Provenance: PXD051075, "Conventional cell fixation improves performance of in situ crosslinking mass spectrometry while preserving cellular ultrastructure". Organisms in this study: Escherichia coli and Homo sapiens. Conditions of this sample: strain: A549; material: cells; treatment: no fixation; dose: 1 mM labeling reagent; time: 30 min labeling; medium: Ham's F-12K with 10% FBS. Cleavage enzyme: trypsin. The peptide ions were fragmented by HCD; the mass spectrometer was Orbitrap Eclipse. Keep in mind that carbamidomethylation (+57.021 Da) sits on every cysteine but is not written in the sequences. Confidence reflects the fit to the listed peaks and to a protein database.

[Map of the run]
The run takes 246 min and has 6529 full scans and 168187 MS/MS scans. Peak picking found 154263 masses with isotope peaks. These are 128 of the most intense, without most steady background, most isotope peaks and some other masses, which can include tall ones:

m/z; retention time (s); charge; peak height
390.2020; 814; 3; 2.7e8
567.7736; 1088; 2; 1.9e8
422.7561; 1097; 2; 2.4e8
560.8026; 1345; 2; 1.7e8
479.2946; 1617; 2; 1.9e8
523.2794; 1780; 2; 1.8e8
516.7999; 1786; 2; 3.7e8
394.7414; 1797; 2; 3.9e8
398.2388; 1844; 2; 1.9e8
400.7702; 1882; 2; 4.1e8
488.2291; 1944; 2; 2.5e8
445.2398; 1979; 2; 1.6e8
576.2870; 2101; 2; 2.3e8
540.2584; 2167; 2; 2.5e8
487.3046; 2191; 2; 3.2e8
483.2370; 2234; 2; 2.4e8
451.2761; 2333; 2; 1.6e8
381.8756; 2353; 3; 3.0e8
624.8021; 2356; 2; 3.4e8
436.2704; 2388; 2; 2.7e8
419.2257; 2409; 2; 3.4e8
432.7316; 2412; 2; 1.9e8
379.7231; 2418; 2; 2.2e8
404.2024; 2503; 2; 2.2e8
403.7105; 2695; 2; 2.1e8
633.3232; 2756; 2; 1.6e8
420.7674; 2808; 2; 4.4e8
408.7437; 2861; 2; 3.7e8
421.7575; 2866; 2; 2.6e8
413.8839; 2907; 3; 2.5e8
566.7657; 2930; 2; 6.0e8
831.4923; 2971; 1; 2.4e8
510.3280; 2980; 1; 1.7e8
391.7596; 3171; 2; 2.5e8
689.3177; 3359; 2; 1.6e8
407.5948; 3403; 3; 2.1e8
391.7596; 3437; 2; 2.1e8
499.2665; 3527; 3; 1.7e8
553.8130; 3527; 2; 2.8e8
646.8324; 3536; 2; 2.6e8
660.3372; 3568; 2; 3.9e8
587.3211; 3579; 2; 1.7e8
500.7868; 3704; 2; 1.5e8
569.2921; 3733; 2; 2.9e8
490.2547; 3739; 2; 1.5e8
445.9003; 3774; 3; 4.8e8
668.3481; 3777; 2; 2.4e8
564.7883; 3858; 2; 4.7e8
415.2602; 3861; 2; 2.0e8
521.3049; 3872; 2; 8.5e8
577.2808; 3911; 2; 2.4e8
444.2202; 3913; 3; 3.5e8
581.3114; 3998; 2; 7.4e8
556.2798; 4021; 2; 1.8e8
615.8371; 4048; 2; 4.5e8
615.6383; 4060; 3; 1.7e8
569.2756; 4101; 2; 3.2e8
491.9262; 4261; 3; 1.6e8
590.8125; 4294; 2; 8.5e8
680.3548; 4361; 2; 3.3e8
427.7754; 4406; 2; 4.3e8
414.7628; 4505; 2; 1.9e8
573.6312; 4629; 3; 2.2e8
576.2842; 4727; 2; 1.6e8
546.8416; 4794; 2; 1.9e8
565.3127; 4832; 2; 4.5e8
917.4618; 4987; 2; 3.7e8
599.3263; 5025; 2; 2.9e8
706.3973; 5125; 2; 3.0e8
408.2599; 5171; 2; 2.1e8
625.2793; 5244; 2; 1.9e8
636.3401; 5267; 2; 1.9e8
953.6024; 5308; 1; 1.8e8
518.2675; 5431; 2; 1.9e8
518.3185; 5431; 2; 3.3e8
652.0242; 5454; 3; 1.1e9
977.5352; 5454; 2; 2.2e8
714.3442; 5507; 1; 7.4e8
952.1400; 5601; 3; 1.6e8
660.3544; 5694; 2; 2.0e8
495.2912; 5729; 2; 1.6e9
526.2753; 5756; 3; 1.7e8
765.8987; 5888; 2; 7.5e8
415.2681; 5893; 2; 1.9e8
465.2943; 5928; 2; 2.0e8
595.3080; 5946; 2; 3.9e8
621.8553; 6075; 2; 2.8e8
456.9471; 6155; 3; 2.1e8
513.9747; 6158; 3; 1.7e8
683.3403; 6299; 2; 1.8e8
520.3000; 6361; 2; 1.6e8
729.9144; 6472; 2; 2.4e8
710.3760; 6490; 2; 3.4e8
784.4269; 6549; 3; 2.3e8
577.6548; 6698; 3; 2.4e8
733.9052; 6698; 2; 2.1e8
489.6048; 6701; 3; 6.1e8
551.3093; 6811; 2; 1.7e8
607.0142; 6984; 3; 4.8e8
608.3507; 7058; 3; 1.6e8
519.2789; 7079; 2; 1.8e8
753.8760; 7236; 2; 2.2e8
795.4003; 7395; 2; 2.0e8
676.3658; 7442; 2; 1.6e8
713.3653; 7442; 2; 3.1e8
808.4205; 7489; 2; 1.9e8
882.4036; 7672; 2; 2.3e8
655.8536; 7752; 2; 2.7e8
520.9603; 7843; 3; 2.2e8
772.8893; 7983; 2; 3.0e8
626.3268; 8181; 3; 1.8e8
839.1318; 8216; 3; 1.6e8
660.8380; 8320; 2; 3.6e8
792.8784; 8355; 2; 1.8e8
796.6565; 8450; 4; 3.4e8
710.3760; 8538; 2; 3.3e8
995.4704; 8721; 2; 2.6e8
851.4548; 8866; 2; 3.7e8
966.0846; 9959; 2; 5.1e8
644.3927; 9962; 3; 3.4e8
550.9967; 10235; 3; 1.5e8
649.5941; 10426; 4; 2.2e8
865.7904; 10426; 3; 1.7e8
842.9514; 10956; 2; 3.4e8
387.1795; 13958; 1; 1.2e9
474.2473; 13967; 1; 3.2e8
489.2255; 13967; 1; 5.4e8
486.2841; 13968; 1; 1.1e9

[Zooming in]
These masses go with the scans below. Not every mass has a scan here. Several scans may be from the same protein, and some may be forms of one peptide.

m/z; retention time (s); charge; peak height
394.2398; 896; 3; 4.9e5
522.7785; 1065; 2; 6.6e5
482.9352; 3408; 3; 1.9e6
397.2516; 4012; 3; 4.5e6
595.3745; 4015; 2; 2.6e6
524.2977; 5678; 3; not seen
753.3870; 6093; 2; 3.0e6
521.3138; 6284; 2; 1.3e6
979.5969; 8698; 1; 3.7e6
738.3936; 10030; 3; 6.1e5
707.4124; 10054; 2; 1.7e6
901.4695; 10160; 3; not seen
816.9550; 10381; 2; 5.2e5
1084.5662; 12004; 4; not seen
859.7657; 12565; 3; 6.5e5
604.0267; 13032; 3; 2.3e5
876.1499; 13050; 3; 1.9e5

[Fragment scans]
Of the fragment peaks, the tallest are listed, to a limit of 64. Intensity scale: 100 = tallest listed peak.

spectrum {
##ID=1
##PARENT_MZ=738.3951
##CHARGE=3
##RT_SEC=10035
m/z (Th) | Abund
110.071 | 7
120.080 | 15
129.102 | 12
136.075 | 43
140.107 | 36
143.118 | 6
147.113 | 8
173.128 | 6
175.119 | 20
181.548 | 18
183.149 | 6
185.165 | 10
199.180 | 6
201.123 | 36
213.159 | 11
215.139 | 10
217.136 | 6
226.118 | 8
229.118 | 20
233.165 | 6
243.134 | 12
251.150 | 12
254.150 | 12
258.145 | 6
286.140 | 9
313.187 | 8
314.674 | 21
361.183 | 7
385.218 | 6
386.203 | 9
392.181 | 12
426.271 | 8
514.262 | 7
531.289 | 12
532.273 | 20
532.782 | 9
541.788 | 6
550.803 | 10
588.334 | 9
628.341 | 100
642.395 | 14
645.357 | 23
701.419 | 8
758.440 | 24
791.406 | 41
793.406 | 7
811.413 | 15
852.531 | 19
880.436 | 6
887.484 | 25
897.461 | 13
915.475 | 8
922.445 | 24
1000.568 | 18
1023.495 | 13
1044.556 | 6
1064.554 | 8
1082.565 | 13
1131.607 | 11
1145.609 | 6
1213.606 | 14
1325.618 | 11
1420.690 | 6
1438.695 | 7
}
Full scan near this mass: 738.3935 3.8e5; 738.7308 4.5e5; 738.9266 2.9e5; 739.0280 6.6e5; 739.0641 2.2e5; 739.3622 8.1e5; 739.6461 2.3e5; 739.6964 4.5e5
Peak assignments: y1 = 147.113, y4 = 532.273, y5 = 645.357, y6 = 758.440, y7 = 887.484, y8 = 1000.568, y9 = 1131.607, b2 = 251.150, b7 = 811.413, b9 = 1082.565, b9 2+ = 541.788, b10 = 1213.606, y1-H2O = 129.102, y2-NH3 = 258.145, y3-H2O = 385.218, y3-NH3 = 386.203, y4-H2O = 514.262, b7-H2O = 793.406, b8-H2O = 880.436, b9-H2O = 1064.554, b9-H2O 2+ = 532.782, b12-NH3 = 1438.695, b15-NH3 2+ = 897.461, internal LS-CO = 173.128, internal LS = 201.123, internal TL = 215.139, internal LE = 243.134, H immonium = 110.071
Match: LHSVCTLSK[+56.0262]MLEILEQQK
Match confidence: probable
Could also be: none
From: Uridine 5'-monophosphate synthase (UMPS, P11172)

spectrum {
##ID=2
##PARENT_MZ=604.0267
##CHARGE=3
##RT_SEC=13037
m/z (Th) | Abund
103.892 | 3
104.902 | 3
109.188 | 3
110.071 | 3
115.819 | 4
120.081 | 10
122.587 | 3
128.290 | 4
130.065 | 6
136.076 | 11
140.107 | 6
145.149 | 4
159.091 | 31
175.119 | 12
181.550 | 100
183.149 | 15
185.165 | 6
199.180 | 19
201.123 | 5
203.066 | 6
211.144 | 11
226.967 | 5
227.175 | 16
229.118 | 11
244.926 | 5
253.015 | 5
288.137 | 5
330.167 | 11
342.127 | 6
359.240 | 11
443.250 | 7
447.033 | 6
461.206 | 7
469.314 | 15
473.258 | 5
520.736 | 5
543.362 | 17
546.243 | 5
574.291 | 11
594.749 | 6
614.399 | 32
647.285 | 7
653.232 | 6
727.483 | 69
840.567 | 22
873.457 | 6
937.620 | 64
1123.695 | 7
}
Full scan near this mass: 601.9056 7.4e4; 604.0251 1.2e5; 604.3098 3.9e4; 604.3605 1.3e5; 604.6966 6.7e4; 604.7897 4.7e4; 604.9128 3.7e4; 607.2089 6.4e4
Peak assignments: y1 = 175.119, y3 = 359.240, y4 = 543.362, y5 = 614.399, y6 = 727.483, y7 = 840.567, y8 = 937.620, y8 2+ = 469.314, y9 = 1123.695, b2 = 227.175, b4 = 443.250, b7 = 873.457, a2 = 199.180, internal PI-CO = 183.149, internal DI-CO = 201.123, internal PI = 211.144, internal DI = 229.118, internal LTD = 330.167, internal TDIM = 461.206, W immonium = 159.091
Match: ILTDIMWPIIAK[+56.0262]LAR
Match confidence: probable
Could also be: none
From: Bifunctional coenzyme A synthase (COASY, Q13057)

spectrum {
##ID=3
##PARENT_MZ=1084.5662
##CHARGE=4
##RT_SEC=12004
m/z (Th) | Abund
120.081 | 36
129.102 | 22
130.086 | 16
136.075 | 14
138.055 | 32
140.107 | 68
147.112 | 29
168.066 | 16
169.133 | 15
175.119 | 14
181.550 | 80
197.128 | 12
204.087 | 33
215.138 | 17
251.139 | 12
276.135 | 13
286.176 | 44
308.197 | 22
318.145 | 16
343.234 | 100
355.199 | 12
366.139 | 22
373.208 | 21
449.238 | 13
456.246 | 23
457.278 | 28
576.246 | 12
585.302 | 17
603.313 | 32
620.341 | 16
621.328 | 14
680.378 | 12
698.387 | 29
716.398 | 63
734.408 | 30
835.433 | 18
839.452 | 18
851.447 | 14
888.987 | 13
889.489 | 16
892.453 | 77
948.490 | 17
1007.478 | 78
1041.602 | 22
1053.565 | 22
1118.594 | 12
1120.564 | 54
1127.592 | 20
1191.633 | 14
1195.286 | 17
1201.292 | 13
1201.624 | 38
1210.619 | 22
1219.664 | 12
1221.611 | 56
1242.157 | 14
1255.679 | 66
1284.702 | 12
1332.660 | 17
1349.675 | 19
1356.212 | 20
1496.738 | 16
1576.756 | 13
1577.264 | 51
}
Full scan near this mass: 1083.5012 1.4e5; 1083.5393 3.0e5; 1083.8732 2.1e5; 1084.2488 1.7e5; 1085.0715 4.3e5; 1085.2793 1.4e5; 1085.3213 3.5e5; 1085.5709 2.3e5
Peak assignments: y1 = 147.112, y3 = 343.234, y4 = 457.278, y5 = 620.341, y7 = 835.433, y8 = 892.453, y9 = 1007.478, y10 = 1120.564, y11 = 1221.611, y12 = 1349.675, y13 = 1496.738, y33 3+ = 1201.292, b2 = 286.176, b3 = 373.208, b5 = 621.328, b6 = 734.408, b9 = 1041.602, b23 2+ = 1255.679, y1-H2O = 129.102, y1-NH3 = 130.086, b3-H2O = 355.199, b4-H2O = 456.246, b5-H2O = 603.313, b6-H2O = 716.398, internal PV-CO = 169.133, internal PV = 197.128, internal LT = 215.138, internal FQ = 276.135, internal LPP = 308.197, internal STFL = 449.238, F immonium = 120.081, Y immonium = 136.075, y33 3+ isotope = 1201.624
Match: TK[+56.0262]STFLPPLPTSVQNLAHPPEVVLTDFQTLDGSQYNPVK
Match confidence: uncertain
Could also be: none
From: Bifunctional coenzyme A synthase (COASY, Q13057), if the peptide is right

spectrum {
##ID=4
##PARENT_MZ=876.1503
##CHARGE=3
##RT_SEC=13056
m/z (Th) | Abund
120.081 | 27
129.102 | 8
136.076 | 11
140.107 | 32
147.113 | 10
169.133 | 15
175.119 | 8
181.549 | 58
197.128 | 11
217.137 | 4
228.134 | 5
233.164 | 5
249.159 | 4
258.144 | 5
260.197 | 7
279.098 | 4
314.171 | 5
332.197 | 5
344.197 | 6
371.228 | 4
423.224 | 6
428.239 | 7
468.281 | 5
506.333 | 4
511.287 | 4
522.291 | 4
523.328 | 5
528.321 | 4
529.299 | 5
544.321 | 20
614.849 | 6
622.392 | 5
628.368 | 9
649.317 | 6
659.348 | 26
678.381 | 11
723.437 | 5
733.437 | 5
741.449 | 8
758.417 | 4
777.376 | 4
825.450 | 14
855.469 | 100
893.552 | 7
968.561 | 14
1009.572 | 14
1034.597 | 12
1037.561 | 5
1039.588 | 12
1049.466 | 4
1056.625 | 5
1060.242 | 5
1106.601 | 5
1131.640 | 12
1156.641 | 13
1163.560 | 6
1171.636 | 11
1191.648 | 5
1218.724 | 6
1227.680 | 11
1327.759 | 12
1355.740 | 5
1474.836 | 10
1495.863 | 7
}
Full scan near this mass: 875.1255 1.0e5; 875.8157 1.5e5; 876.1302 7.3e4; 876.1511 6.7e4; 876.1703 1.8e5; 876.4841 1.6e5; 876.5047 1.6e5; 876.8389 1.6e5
Peak assignments: y1 = 147.113, y2 = 260.197, y4 = 506.333, y6 = 678.381, y7 = 825.450, y8 = 1009.572, y9 = 1156.641, y10 = 1227.680, y11 = 1355.740, b6 = 523.328, b7 = 622.392, b8 = 723.437, b10 = 893.552, b12 = 1171.636, y1-H2O = 129.102, internal VTG = 258.144, internal LVTG = 371.228, internal PLVTG = 468.281, F immonium = 120.081, Y immonium = 136.076
Match: AALGPLVTGLYDVQAFK[+56.0262]FGDFVLK via the M+1 peak
Match confidence: probable
Could also be: none
From: Uridine 5'-monophosphate synthase (UMPS, P11172)

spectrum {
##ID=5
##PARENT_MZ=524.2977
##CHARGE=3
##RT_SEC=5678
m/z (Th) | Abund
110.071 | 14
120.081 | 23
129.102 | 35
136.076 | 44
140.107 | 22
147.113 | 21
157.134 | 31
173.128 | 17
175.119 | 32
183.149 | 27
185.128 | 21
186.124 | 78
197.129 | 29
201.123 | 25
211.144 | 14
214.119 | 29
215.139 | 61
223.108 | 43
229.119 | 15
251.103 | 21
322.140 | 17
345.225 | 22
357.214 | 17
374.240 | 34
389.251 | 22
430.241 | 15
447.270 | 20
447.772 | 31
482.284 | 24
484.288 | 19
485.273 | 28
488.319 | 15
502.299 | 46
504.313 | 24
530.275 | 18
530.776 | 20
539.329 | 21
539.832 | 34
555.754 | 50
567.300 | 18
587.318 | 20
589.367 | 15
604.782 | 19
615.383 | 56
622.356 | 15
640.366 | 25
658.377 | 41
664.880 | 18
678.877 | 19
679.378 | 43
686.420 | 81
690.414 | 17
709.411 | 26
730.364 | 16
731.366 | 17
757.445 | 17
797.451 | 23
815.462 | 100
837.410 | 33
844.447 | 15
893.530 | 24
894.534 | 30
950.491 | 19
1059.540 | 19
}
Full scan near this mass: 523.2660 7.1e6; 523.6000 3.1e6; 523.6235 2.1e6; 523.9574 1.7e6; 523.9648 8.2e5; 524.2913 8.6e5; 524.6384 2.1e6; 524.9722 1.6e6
Peak assignments: y1 = 175.119, y3 = 345.225, y4 = 482.284, y6 = 709.411, y7 = 893.530, y7 2+ = 447.270, y9 2+ = 539.329, b7-NH3 = 844.447, a2 = 215.139, H immonium = 110.071, Y immonium = 136.076, y7 2+ isotope = 447.772, y9 2+ isotope = 539.832, y7 isotope = 894.534
Match: EISYAIK[+56.0262]NIHGIR via the M+1 peak
Match confidence: favoured
Could also be: none
From: Dynamin-1 (DNM1, Q05193) (or a close relative), if the peptide is right

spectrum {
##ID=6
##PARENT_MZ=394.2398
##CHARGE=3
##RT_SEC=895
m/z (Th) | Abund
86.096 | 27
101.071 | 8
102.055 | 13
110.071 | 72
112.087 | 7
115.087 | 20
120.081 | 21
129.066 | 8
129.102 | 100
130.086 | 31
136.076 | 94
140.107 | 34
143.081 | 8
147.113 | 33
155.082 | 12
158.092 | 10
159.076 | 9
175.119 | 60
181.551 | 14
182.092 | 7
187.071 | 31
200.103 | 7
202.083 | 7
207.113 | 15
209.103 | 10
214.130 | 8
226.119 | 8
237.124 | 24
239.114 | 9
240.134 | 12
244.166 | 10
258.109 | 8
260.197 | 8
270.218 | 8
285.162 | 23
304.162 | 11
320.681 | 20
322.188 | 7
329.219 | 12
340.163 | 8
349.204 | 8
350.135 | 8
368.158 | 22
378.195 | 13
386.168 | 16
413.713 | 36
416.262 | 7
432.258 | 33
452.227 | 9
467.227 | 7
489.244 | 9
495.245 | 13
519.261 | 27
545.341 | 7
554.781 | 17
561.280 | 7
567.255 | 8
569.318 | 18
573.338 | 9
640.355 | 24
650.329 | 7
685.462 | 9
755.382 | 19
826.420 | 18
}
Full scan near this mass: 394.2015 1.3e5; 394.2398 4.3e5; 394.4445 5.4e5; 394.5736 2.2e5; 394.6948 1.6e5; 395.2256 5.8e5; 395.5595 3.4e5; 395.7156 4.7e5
Peak assignments: y1 = 147.113, y2 = 260.197, y5 = 685.462, y1-H2O = 129.102, y1-NH3 = 130.086, L/I immonium = 86.096, Q immonium = 101.071, E immonium = 102.055, H immonium = 110.071
Match: TKEHK[+56.0262]QLLK
Match confidence: outside chance
Could also be: none
From: DnaJ homolog subfamily C member 7 (DNAJC7, Q99615), if the peptide is right

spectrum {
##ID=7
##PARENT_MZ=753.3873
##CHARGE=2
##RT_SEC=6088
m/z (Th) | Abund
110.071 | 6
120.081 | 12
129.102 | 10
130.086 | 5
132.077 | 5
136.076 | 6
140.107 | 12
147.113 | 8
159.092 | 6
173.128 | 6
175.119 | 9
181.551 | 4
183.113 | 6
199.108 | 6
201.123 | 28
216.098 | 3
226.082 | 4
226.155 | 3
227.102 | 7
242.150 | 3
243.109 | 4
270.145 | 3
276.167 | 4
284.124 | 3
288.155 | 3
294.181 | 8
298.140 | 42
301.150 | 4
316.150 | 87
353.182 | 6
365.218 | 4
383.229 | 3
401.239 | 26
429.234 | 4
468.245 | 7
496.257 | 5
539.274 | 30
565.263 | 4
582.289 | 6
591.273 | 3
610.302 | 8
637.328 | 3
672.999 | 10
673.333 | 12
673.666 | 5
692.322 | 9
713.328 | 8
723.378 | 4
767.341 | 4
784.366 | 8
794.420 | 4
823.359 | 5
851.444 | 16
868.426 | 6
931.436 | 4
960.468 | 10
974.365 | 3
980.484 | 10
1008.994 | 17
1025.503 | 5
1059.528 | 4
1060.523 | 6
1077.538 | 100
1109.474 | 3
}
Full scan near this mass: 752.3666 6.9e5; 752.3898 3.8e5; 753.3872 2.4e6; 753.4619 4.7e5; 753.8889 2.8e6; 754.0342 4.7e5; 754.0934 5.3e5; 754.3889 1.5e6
Peak assignments: y1 = 147.113, y2 = 294.181, y3 = 365.218, y4 = 496.257, y5 = 610.302, y6 = 794.420, y7 = 851.444, y8 = 980.484, y9 = 1077.538, y9 2+ = 539.274, b2 = 201.123, b3 = 316.150, b4 = 429.234, y1-H2O = 129.102, y1-NH3 = 130.086, y9-H2O = 1059.528, b2-H2O = 183.113, b3-H2O = 298.140, a2 = 173.128, a3 = 288.155, a4 = 401.239, internal PE-CO = 199.108, internal PE = 227.102, internal GK[+56.0262] = 242.150, internal PEG = 284.124, internal PEGK[+56.0262] = 468.245, internal PEGK[+56.0262]N = 582.289, internal PEGK[+56.0262]NM = 713.328, F immonium = 120.081
Match: LSDIPEGK[+56.0262]NMAFK
Match confidence: probable
Could also be: none
From: Cytochrome b-c1 complex subunit Rieske, mitochondrial (UQCRFS1, P47985) (or a close relative)

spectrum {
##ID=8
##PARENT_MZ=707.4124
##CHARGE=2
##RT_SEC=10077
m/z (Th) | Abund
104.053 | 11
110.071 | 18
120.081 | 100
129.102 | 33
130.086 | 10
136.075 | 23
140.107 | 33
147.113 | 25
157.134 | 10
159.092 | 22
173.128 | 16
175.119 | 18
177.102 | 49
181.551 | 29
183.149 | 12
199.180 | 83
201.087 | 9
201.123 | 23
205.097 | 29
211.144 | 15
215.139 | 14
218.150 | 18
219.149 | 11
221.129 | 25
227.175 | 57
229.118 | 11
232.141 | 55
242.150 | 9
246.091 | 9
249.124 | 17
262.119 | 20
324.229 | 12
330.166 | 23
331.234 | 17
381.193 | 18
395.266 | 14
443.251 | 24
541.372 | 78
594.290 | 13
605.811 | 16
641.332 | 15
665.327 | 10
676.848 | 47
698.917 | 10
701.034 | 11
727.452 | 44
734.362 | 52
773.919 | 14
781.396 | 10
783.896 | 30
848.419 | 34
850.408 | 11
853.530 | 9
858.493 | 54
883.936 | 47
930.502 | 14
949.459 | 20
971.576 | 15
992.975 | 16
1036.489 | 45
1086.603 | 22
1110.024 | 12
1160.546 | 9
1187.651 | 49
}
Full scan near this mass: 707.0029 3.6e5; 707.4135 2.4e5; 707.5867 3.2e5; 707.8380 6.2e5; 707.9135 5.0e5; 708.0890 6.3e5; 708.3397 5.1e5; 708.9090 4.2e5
Compared with scan 2, the neutral mass is about 396.25 Da lighter. Shared peaks include that scan's b2 and b4. Moved by the same mass: that scan's y4 to 147.113 (y1 here), y5 to 218.150 (y2 here), y6 to 331.234 (y3 here), y8 to 541.372 (y5 here), y9 to 727.452 (y6 here).
Peak assignments: y1 = 147.113, y2 = 218.150, y3 = 331.234, y5 = 541.372, y6 = 727.452, y7 = 858.493, y8 = 971.576, y9 = 1086.603, y10 = 1187.651, b2 = 227.175, b4 = 443.251, y1-H2O = 129.102, y1-NH3 = 130.086, y2-NH3 = 201.123, a2 = 199.180, internal PII = 324.229, internal LTD = 330.166, internal PIIA = 395.266, M immonium = 104.053, W immonium = 159.092
Match: ILTDIMWPIIAK
Match confidence: secure
Could also be: none
From: Bifunctional coenzyme A synthase (COASY, Q13057)

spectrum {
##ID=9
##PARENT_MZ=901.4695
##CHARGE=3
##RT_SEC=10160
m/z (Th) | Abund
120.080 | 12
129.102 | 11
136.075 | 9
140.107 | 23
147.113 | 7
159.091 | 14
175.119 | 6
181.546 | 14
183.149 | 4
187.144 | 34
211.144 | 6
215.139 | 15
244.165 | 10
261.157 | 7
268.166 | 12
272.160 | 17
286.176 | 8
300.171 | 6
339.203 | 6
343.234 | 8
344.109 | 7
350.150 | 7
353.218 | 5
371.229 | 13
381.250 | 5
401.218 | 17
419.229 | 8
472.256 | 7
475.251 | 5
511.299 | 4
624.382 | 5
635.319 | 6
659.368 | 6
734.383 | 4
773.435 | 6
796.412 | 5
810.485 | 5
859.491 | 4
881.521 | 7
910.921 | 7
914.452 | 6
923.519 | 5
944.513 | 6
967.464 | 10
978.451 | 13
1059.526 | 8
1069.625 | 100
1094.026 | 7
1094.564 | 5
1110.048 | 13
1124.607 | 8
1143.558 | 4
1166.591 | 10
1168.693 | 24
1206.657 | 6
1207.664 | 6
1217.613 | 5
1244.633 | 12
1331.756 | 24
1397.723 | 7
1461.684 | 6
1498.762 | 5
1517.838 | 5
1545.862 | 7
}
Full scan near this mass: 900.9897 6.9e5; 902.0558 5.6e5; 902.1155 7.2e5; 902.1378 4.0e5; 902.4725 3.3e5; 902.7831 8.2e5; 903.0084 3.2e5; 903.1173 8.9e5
Peak assignments: y1 = 147.113, y2 = 261.157, y8 = 944.513, y11 = 1217.613, y13 = 1461.684, y16 2+ = 910.921, y17 2+ = 967.464, y19 2+ = 1110.048, y20 2+ = 1166.591, y22 2+ = 1244.633, b2 = 215.139, b3 = 272.160, b4 = 371.229, y1-H2O = 129.102, y10-NH3 = 1143.558, b4-H2O = 353.218, a2 = 187.144, a3 = 244.165, a4 = 343.234
Match: TIGVITK[+56.0262]LDLMDEGTDARDVLENK
Match confidence: probable
Could also be: none
From: Dynamin-1 (DNM1, Q05193) (or a close relative)

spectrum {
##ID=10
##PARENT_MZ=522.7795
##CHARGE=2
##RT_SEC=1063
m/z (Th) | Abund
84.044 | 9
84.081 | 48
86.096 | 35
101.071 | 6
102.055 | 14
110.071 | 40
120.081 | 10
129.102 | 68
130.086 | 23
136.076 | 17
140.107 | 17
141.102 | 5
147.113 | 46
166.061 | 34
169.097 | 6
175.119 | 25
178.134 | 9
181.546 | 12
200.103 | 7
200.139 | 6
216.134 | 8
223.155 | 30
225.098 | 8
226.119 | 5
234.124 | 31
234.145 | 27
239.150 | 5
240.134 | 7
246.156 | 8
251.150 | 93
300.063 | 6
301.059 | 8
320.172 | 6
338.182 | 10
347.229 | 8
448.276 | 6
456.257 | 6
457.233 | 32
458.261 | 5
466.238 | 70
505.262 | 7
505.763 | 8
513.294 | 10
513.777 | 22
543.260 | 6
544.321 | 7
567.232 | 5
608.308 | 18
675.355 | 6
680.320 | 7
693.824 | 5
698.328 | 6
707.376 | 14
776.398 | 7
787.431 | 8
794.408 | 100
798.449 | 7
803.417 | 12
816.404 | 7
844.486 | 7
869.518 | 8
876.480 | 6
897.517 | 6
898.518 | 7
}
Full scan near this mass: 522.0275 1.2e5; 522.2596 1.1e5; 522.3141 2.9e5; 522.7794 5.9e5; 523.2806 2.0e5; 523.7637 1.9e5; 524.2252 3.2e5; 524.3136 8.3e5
Peak assignments: y1 = 147.113, y2 = 234.145, y3 = 347.229, y4 = 448.276, y5 = 608.308, y6 = 707.376, y7 = 794.408, y8 2+ = 466.238, b2 = 251.150, b3 = 338.182, b6 = 698.328, y1-H2O = 129.102, y1-NH3 = 130.086, y2-H2O = 216.134, y7-H2O = 776.398, y8-H2O 2+ = 457.233, b3-H2O = 320.172, b6-H2O = 680.320, a2 = 223.155, precursor-H2O 2+ = 513.777, internal HS = 225.098, K-NH3 immonium = 84.081, L/I immonium = 86.096, H immonium = 110.071
Match: LHSVCTLSK
Match confidence: secure
Could also be: none
From: Uridine 5'-monophosphate synthase (UMPS, P11172)

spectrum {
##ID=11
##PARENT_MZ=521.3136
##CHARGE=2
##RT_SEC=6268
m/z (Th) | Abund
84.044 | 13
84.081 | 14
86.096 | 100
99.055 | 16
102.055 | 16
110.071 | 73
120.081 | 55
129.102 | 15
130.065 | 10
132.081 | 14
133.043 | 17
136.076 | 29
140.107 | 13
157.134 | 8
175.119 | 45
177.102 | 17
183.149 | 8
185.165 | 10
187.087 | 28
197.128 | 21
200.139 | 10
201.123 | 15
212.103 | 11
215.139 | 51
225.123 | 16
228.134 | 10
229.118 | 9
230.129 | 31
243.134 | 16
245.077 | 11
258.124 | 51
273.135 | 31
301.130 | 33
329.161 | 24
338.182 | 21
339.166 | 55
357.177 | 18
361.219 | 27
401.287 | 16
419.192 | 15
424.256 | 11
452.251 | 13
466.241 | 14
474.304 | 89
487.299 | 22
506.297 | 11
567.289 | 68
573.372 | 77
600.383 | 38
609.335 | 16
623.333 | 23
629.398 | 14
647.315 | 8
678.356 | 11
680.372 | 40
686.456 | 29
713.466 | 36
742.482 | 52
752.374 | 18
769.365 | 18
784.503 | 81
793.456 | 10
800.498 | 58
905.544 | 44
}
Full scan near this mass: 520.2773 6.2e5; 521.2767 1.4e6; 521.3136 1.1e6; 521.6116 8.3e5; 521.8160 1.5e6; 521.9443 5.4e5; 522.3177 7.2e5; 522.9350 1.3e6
Peak assignments: y1 = 175.119, y3 = 487.299, y4 = 600.383, y5 = 713.466, y6 = 784.503, b2 = 258.124, b3 = 329.161, a2 = 230.129, Q-NH3 immonium = 84.044, L/I immonium = 86.096
Match: AWALLQK[+56.0262]R
Match confidence: probable
Could also be: none
From: Bifunctional coenzyme A synthase (COASY, Q13057)

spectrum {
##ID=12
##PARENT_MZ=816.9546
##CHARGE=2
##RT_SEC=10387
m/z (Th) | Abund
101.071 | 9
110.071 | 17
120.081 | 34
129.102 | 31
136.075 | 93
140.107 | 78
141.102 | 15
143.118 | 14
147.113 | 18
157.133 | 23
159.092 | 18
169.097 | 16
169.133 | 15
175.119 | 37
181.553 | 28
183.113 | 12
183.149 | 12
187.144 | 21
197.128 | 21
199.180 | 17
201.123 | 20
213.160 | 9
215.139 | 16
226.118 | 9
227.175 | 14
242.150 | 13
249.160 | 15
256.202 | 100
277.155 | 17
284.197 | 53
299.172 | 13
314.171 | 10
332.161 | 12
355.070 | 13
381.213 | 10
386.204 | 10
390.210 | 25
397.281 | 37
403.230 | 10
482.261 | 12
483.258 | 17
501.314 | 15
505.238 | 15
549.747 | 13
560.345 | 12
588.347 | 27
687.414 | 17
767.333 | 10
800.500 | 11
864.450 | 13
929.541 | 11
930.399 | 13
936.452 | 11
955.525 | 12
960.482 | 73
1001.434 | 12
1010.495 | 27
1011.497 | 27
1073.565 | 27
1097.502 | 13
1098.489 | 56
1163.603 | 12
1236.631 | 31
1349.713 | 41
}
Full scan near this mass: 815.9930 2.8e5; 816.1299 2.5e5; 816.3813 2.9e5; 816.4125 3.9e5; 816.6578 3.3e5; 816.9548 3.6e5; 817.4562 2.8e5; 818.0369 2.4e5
Peak assignments: y1 = 147.113, y3 = 381.213, y4 = 482.261, y8 = 960.482, y9 = 1073.565, y10 = 1236.631, y11 = 1349.713, b2 = 284.197, b3 = 397.281, b4 = 560.345, y1-H2O = 129.102, y2-NH3 = 201.123, a1 = 157.133, a2 = 256.202, internal PSF = 332.161, F immonium = 120.081, Y immonium = 136.075
Match: K[+56.0262]VLYLPSFFTYAK
Match confidence: probable
Could also be: none
From: Mitochondrial carrier homolog 1 (MTCH1, Q9NZJ7)

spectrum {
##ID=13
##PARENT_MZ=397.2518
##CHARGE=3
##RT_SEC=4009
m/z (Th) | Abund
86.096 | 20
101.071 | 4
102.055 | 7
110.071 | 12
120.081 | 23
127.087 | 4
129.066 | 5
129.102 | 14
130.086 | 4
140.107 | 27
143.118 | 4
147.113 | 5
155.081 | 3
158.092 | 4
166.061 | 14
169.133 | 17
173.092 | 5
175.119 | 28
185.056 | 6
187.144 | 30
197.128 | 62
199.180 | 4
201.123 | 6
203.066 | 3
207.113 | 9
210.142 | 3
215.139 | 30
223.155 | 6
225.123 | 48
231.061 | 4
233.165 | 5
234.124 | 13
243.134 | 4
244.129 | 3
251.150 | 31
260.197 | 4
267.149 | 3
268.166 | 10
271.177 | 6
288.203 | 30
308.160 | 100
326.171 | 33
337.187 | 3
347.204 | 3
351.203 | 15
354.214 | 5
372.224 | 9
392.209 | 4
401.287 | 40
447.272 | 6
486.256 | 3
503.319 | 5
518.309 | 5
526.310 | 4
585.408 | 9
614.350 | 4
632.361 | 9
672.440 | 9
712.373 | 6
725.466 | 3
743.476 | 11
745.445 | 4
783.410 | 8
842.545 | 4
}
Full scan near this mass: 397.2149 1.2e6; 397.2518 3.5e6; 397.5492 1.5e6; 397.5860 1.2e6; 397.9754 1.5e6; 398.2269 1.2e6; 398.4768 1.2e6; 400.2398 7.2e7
Peak assignments: y1 = 175.119, y2 = 288.203, y3 = 401.287, y4 = 585.408, y5 = 672.440, y6 = 743.476, y7 = 842.545, b2 = 251.150, b4 = 447.272, b5 = 518.309, y1-NH3 = 158.092, y2-NH3 = 271.177, y6-H2O = 725.466, a2 = 223.155, internal PVA = 268.166, L/I immonium = 86.096, H immonium = 110.071
Match: IHPVASK[+56.0262]LLR
Match confidence: probable
Could also be: none
From: Uridine 5'-monophosphate synthase (UMPS, P11172)

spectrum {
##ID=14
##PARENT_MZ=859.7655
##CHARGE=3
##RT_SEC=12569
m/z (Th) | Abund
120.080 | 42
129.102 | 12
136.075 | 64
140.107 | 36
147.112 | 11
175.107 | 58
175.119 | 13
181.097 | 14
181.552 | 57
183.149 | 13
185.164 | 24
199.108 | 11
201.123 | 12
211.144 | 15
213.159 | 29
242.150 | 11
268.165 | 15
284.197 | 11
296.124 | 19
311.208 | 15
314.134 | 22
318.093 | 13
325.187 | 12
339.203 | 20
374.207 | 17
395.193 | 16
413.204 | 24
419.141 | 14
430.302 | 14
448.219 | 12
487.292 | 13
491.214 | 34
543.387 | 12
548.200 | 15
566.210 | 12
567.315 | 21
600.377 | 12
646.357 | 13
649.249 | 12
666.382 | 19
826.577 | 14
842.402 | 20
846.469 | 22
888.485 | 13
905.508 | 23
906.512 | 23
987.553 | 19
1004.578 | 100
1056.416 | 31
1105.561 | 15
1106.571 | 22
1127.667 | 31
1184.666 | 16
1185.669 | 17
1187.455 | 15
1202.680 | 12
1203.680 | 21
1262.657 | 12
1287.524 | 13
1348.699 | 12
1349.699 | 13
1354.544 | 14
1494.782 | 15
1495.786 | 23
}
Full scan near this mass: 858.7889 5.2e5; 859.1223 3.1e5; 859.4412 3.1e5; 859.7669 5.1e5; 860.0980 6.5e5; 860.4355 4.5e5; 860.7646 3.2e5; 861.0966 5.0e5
Peak assignments: y2 = 175.107, b3 = 268.165, b4 = 339.203, b9 = 905.508, b10 = 1004.578, b12 = 1202.680, b14 = 1494.782, b7-NH3 = 646.357, b9-NH3 = 888.485, b10-NH3 = 987.553, b12-H2O = 1184.666, a4 = 311.208, internal SDD = 318.093, internal PLN = 325.187, internal TSDD = 419.141, internal PTYE = 491.214, internal PLNLE = 567.315, internal PLNLEV = 666.382, F immonium = 120.080, Y immonium = 136.075, b9 isotope = 906.512, b12-H2O isotope = 1185.669, b14 isotope = 1495.786
Match: LGPAPLNLEVPTYEFTSDDMVIVG
Match confidence: probable
Could also be: none
From: Cytochrome b-c1 complex subunit Rieske, mitochondrial (UQCRFS1, P47985)

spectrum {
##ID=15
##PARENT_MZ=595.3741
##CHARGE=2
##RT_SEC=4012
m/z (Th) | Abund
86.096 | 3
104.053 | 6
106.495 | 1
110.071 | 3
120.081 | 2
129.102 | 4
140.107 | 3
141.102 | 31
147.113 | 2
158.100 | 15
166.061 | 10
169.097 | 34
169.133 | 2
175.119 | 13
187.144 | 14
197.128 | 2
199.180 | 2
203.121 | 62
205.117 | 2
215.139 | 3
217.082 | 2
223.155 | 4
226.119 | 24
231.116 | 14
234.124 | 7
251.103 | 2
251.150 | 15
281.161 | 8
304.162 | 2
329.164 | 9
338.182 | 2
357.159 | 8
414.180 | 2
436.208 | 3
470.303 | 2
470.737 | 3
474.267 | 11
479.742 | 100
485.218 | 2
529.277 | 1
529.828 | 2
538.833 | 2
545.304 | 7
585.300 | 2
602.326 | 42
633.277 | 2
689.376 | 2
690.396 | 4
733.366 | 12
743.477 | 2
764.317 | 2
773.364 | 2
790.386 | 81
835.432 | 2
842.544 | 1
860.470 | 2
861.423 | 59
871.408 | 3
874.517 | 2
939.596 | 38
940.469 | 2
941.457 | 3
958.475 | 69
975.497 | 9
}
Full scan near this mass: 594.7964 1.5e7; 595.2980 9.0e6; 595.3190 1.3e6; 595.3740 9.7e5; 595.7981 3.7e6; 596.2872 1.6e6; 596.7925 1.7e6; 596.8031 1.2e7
Peak assignments: y1 = 175.119, y6 = 743.477, y7 = 842.544, y8 = 939.596, y8 2+ = 470.303, y9 2+ = 538.833, b2 = 251.150, y9-H2O 2+ = 529.828, a2 = 223.155, L/I immonium = 86.096, H immonium = 110.071
Match: IHPVASK[+56.0262]LLR
Match confidence: uncertain
Could also be: none
From: Uridine 5'-monophosphate synthase (UMPS, P11172), if the peptide is right

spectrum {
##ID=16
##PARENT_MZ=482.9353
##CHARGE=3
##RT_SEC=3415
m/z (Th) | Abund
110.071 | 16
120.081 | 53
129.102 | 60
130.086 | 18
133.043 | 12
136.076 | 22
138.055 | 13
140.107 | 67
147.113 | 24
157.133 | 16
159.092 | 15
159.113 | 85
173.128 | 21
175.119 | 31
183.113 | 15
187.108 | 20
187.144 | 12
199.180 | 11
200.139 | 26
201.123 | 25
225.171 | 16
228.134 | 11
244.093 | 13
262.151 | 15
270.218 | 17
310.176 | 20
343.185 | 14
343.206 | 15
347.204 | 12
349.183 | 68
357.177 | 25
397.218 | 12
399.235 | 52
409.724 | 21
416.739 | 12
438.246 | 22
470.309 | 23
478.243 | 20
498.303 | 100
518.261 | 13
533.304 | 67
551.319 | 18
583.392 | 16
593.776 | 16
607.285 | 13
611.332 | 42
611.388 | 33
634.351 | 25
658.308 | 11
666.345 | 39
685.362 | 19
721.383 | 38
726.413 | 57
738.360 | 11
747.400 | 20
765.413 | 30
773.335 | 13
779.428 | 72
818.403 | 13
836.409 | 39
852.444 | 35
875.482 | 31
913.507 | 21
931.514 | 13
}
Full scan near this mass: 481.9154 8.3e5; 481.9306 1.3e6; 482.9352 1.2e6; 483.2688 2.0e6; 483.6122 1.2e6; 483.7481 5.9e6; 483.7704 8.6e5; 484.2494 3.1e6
Peak assignments: y1 = 175.119, y2 = 262.151, y3 = 349.183, y4 = 533.304, y5 = 634.351, y6 = 721.383, y7 = 836.409, b3 = 399.235, b4 = 498.303, b5 = 611.388, b6 = 726.413, y7-H2O = 818.403, a4 = 470.309, a5 = 583.392
Match: RLEVLDSTK[+56.0262]SSR
Match confidence: probable
Could also be: none
From: Cytochrome b-c1 complex subunit Rieske, mitochondrial (UQCRFS1, P47985) (or a close relative)

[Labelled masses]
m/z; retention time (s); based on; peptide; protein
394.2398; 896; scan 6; TKEHK[+56.0262]QLLK (only a guess); DNAJC7, if the peptide is right
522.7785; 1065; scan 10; LHSVCTLSK; UMPS
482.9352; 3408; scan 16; RLEVLDSTK[+56.0262]SSR; UQCRFS1 (or a close relative)
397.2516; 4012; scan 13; IHPVASK[+56.0262]LLR; UMPS
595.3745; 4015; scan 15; IHPVASK[+56.0262]LLR (only a guess); UMPS, if the peptide is right
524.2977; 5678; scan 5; EISYAIK[+56.0262]NIHGIR via the M+1 peak (uncertain); DNM1 (or a close relative), if the peptide is right
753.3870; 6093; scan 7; LSDIPEGK[+56.0262]NMAFK; UQCRFS1 (or a close relative)
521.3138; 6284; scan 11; AWALLQK[+56.0262]R; COASY
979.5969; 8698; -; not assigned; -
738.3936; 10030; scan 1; LHSVCTLSK[+56.0262]MLEILEQQK; UMPS
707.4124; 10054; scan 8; ILTDIMWPIIAK; COASY
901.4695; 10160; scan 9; TIGVITK[+56.0262]LDLMDEGTDARDVLENK; DNM1 (or a close relative)
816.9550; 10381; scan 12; K[+56.0262]VLYLPSFFTYAK; MTCH1
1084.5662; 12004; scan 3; TK[+56.0262]STFLPPLPTSVQNLAHPPEVVLTDFQTLDGSQYNPVK (only a guess); COASY, if the peptide is right
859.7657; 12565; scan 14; LGPAPLNLEVPTYEFTSDDMVIVG; UQCRFS1
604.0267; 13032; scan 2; ILTDIMWPIIAK[+56.0262]LAR; COASY
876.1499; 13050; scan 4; AALGPLVTGLYDVQAFK[+56.0262]FGDFVLK via the M+1 peak; UMPS

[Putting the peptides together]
- Scans 1, 4, 10 and 13: 4 peptides of Uridine 5'-monophosphate synthase (UMPS, P11172). These scans cover residues 6-29, 170-187 and 236-245 of its 480 residues. Scan 15 may belong here too.
- Scans 2, 8 and 11: 3 peptides of Bifunctional coenzyme A synthase (COASY, Q13057). These scans cover residues 439-453 and 548-555 of its 564 residues. Scan 3 may belong here too.
- Scans 7, 14 and 16: 3 peptides of Cytochrome b-c1 complex subunit Rieske, mitochondrial (UQCRFS1, P47985). These scans cover residues 93-104, 156-168 and 251-274 of its 274 residues. 2 of the peptides could also come from a close relative.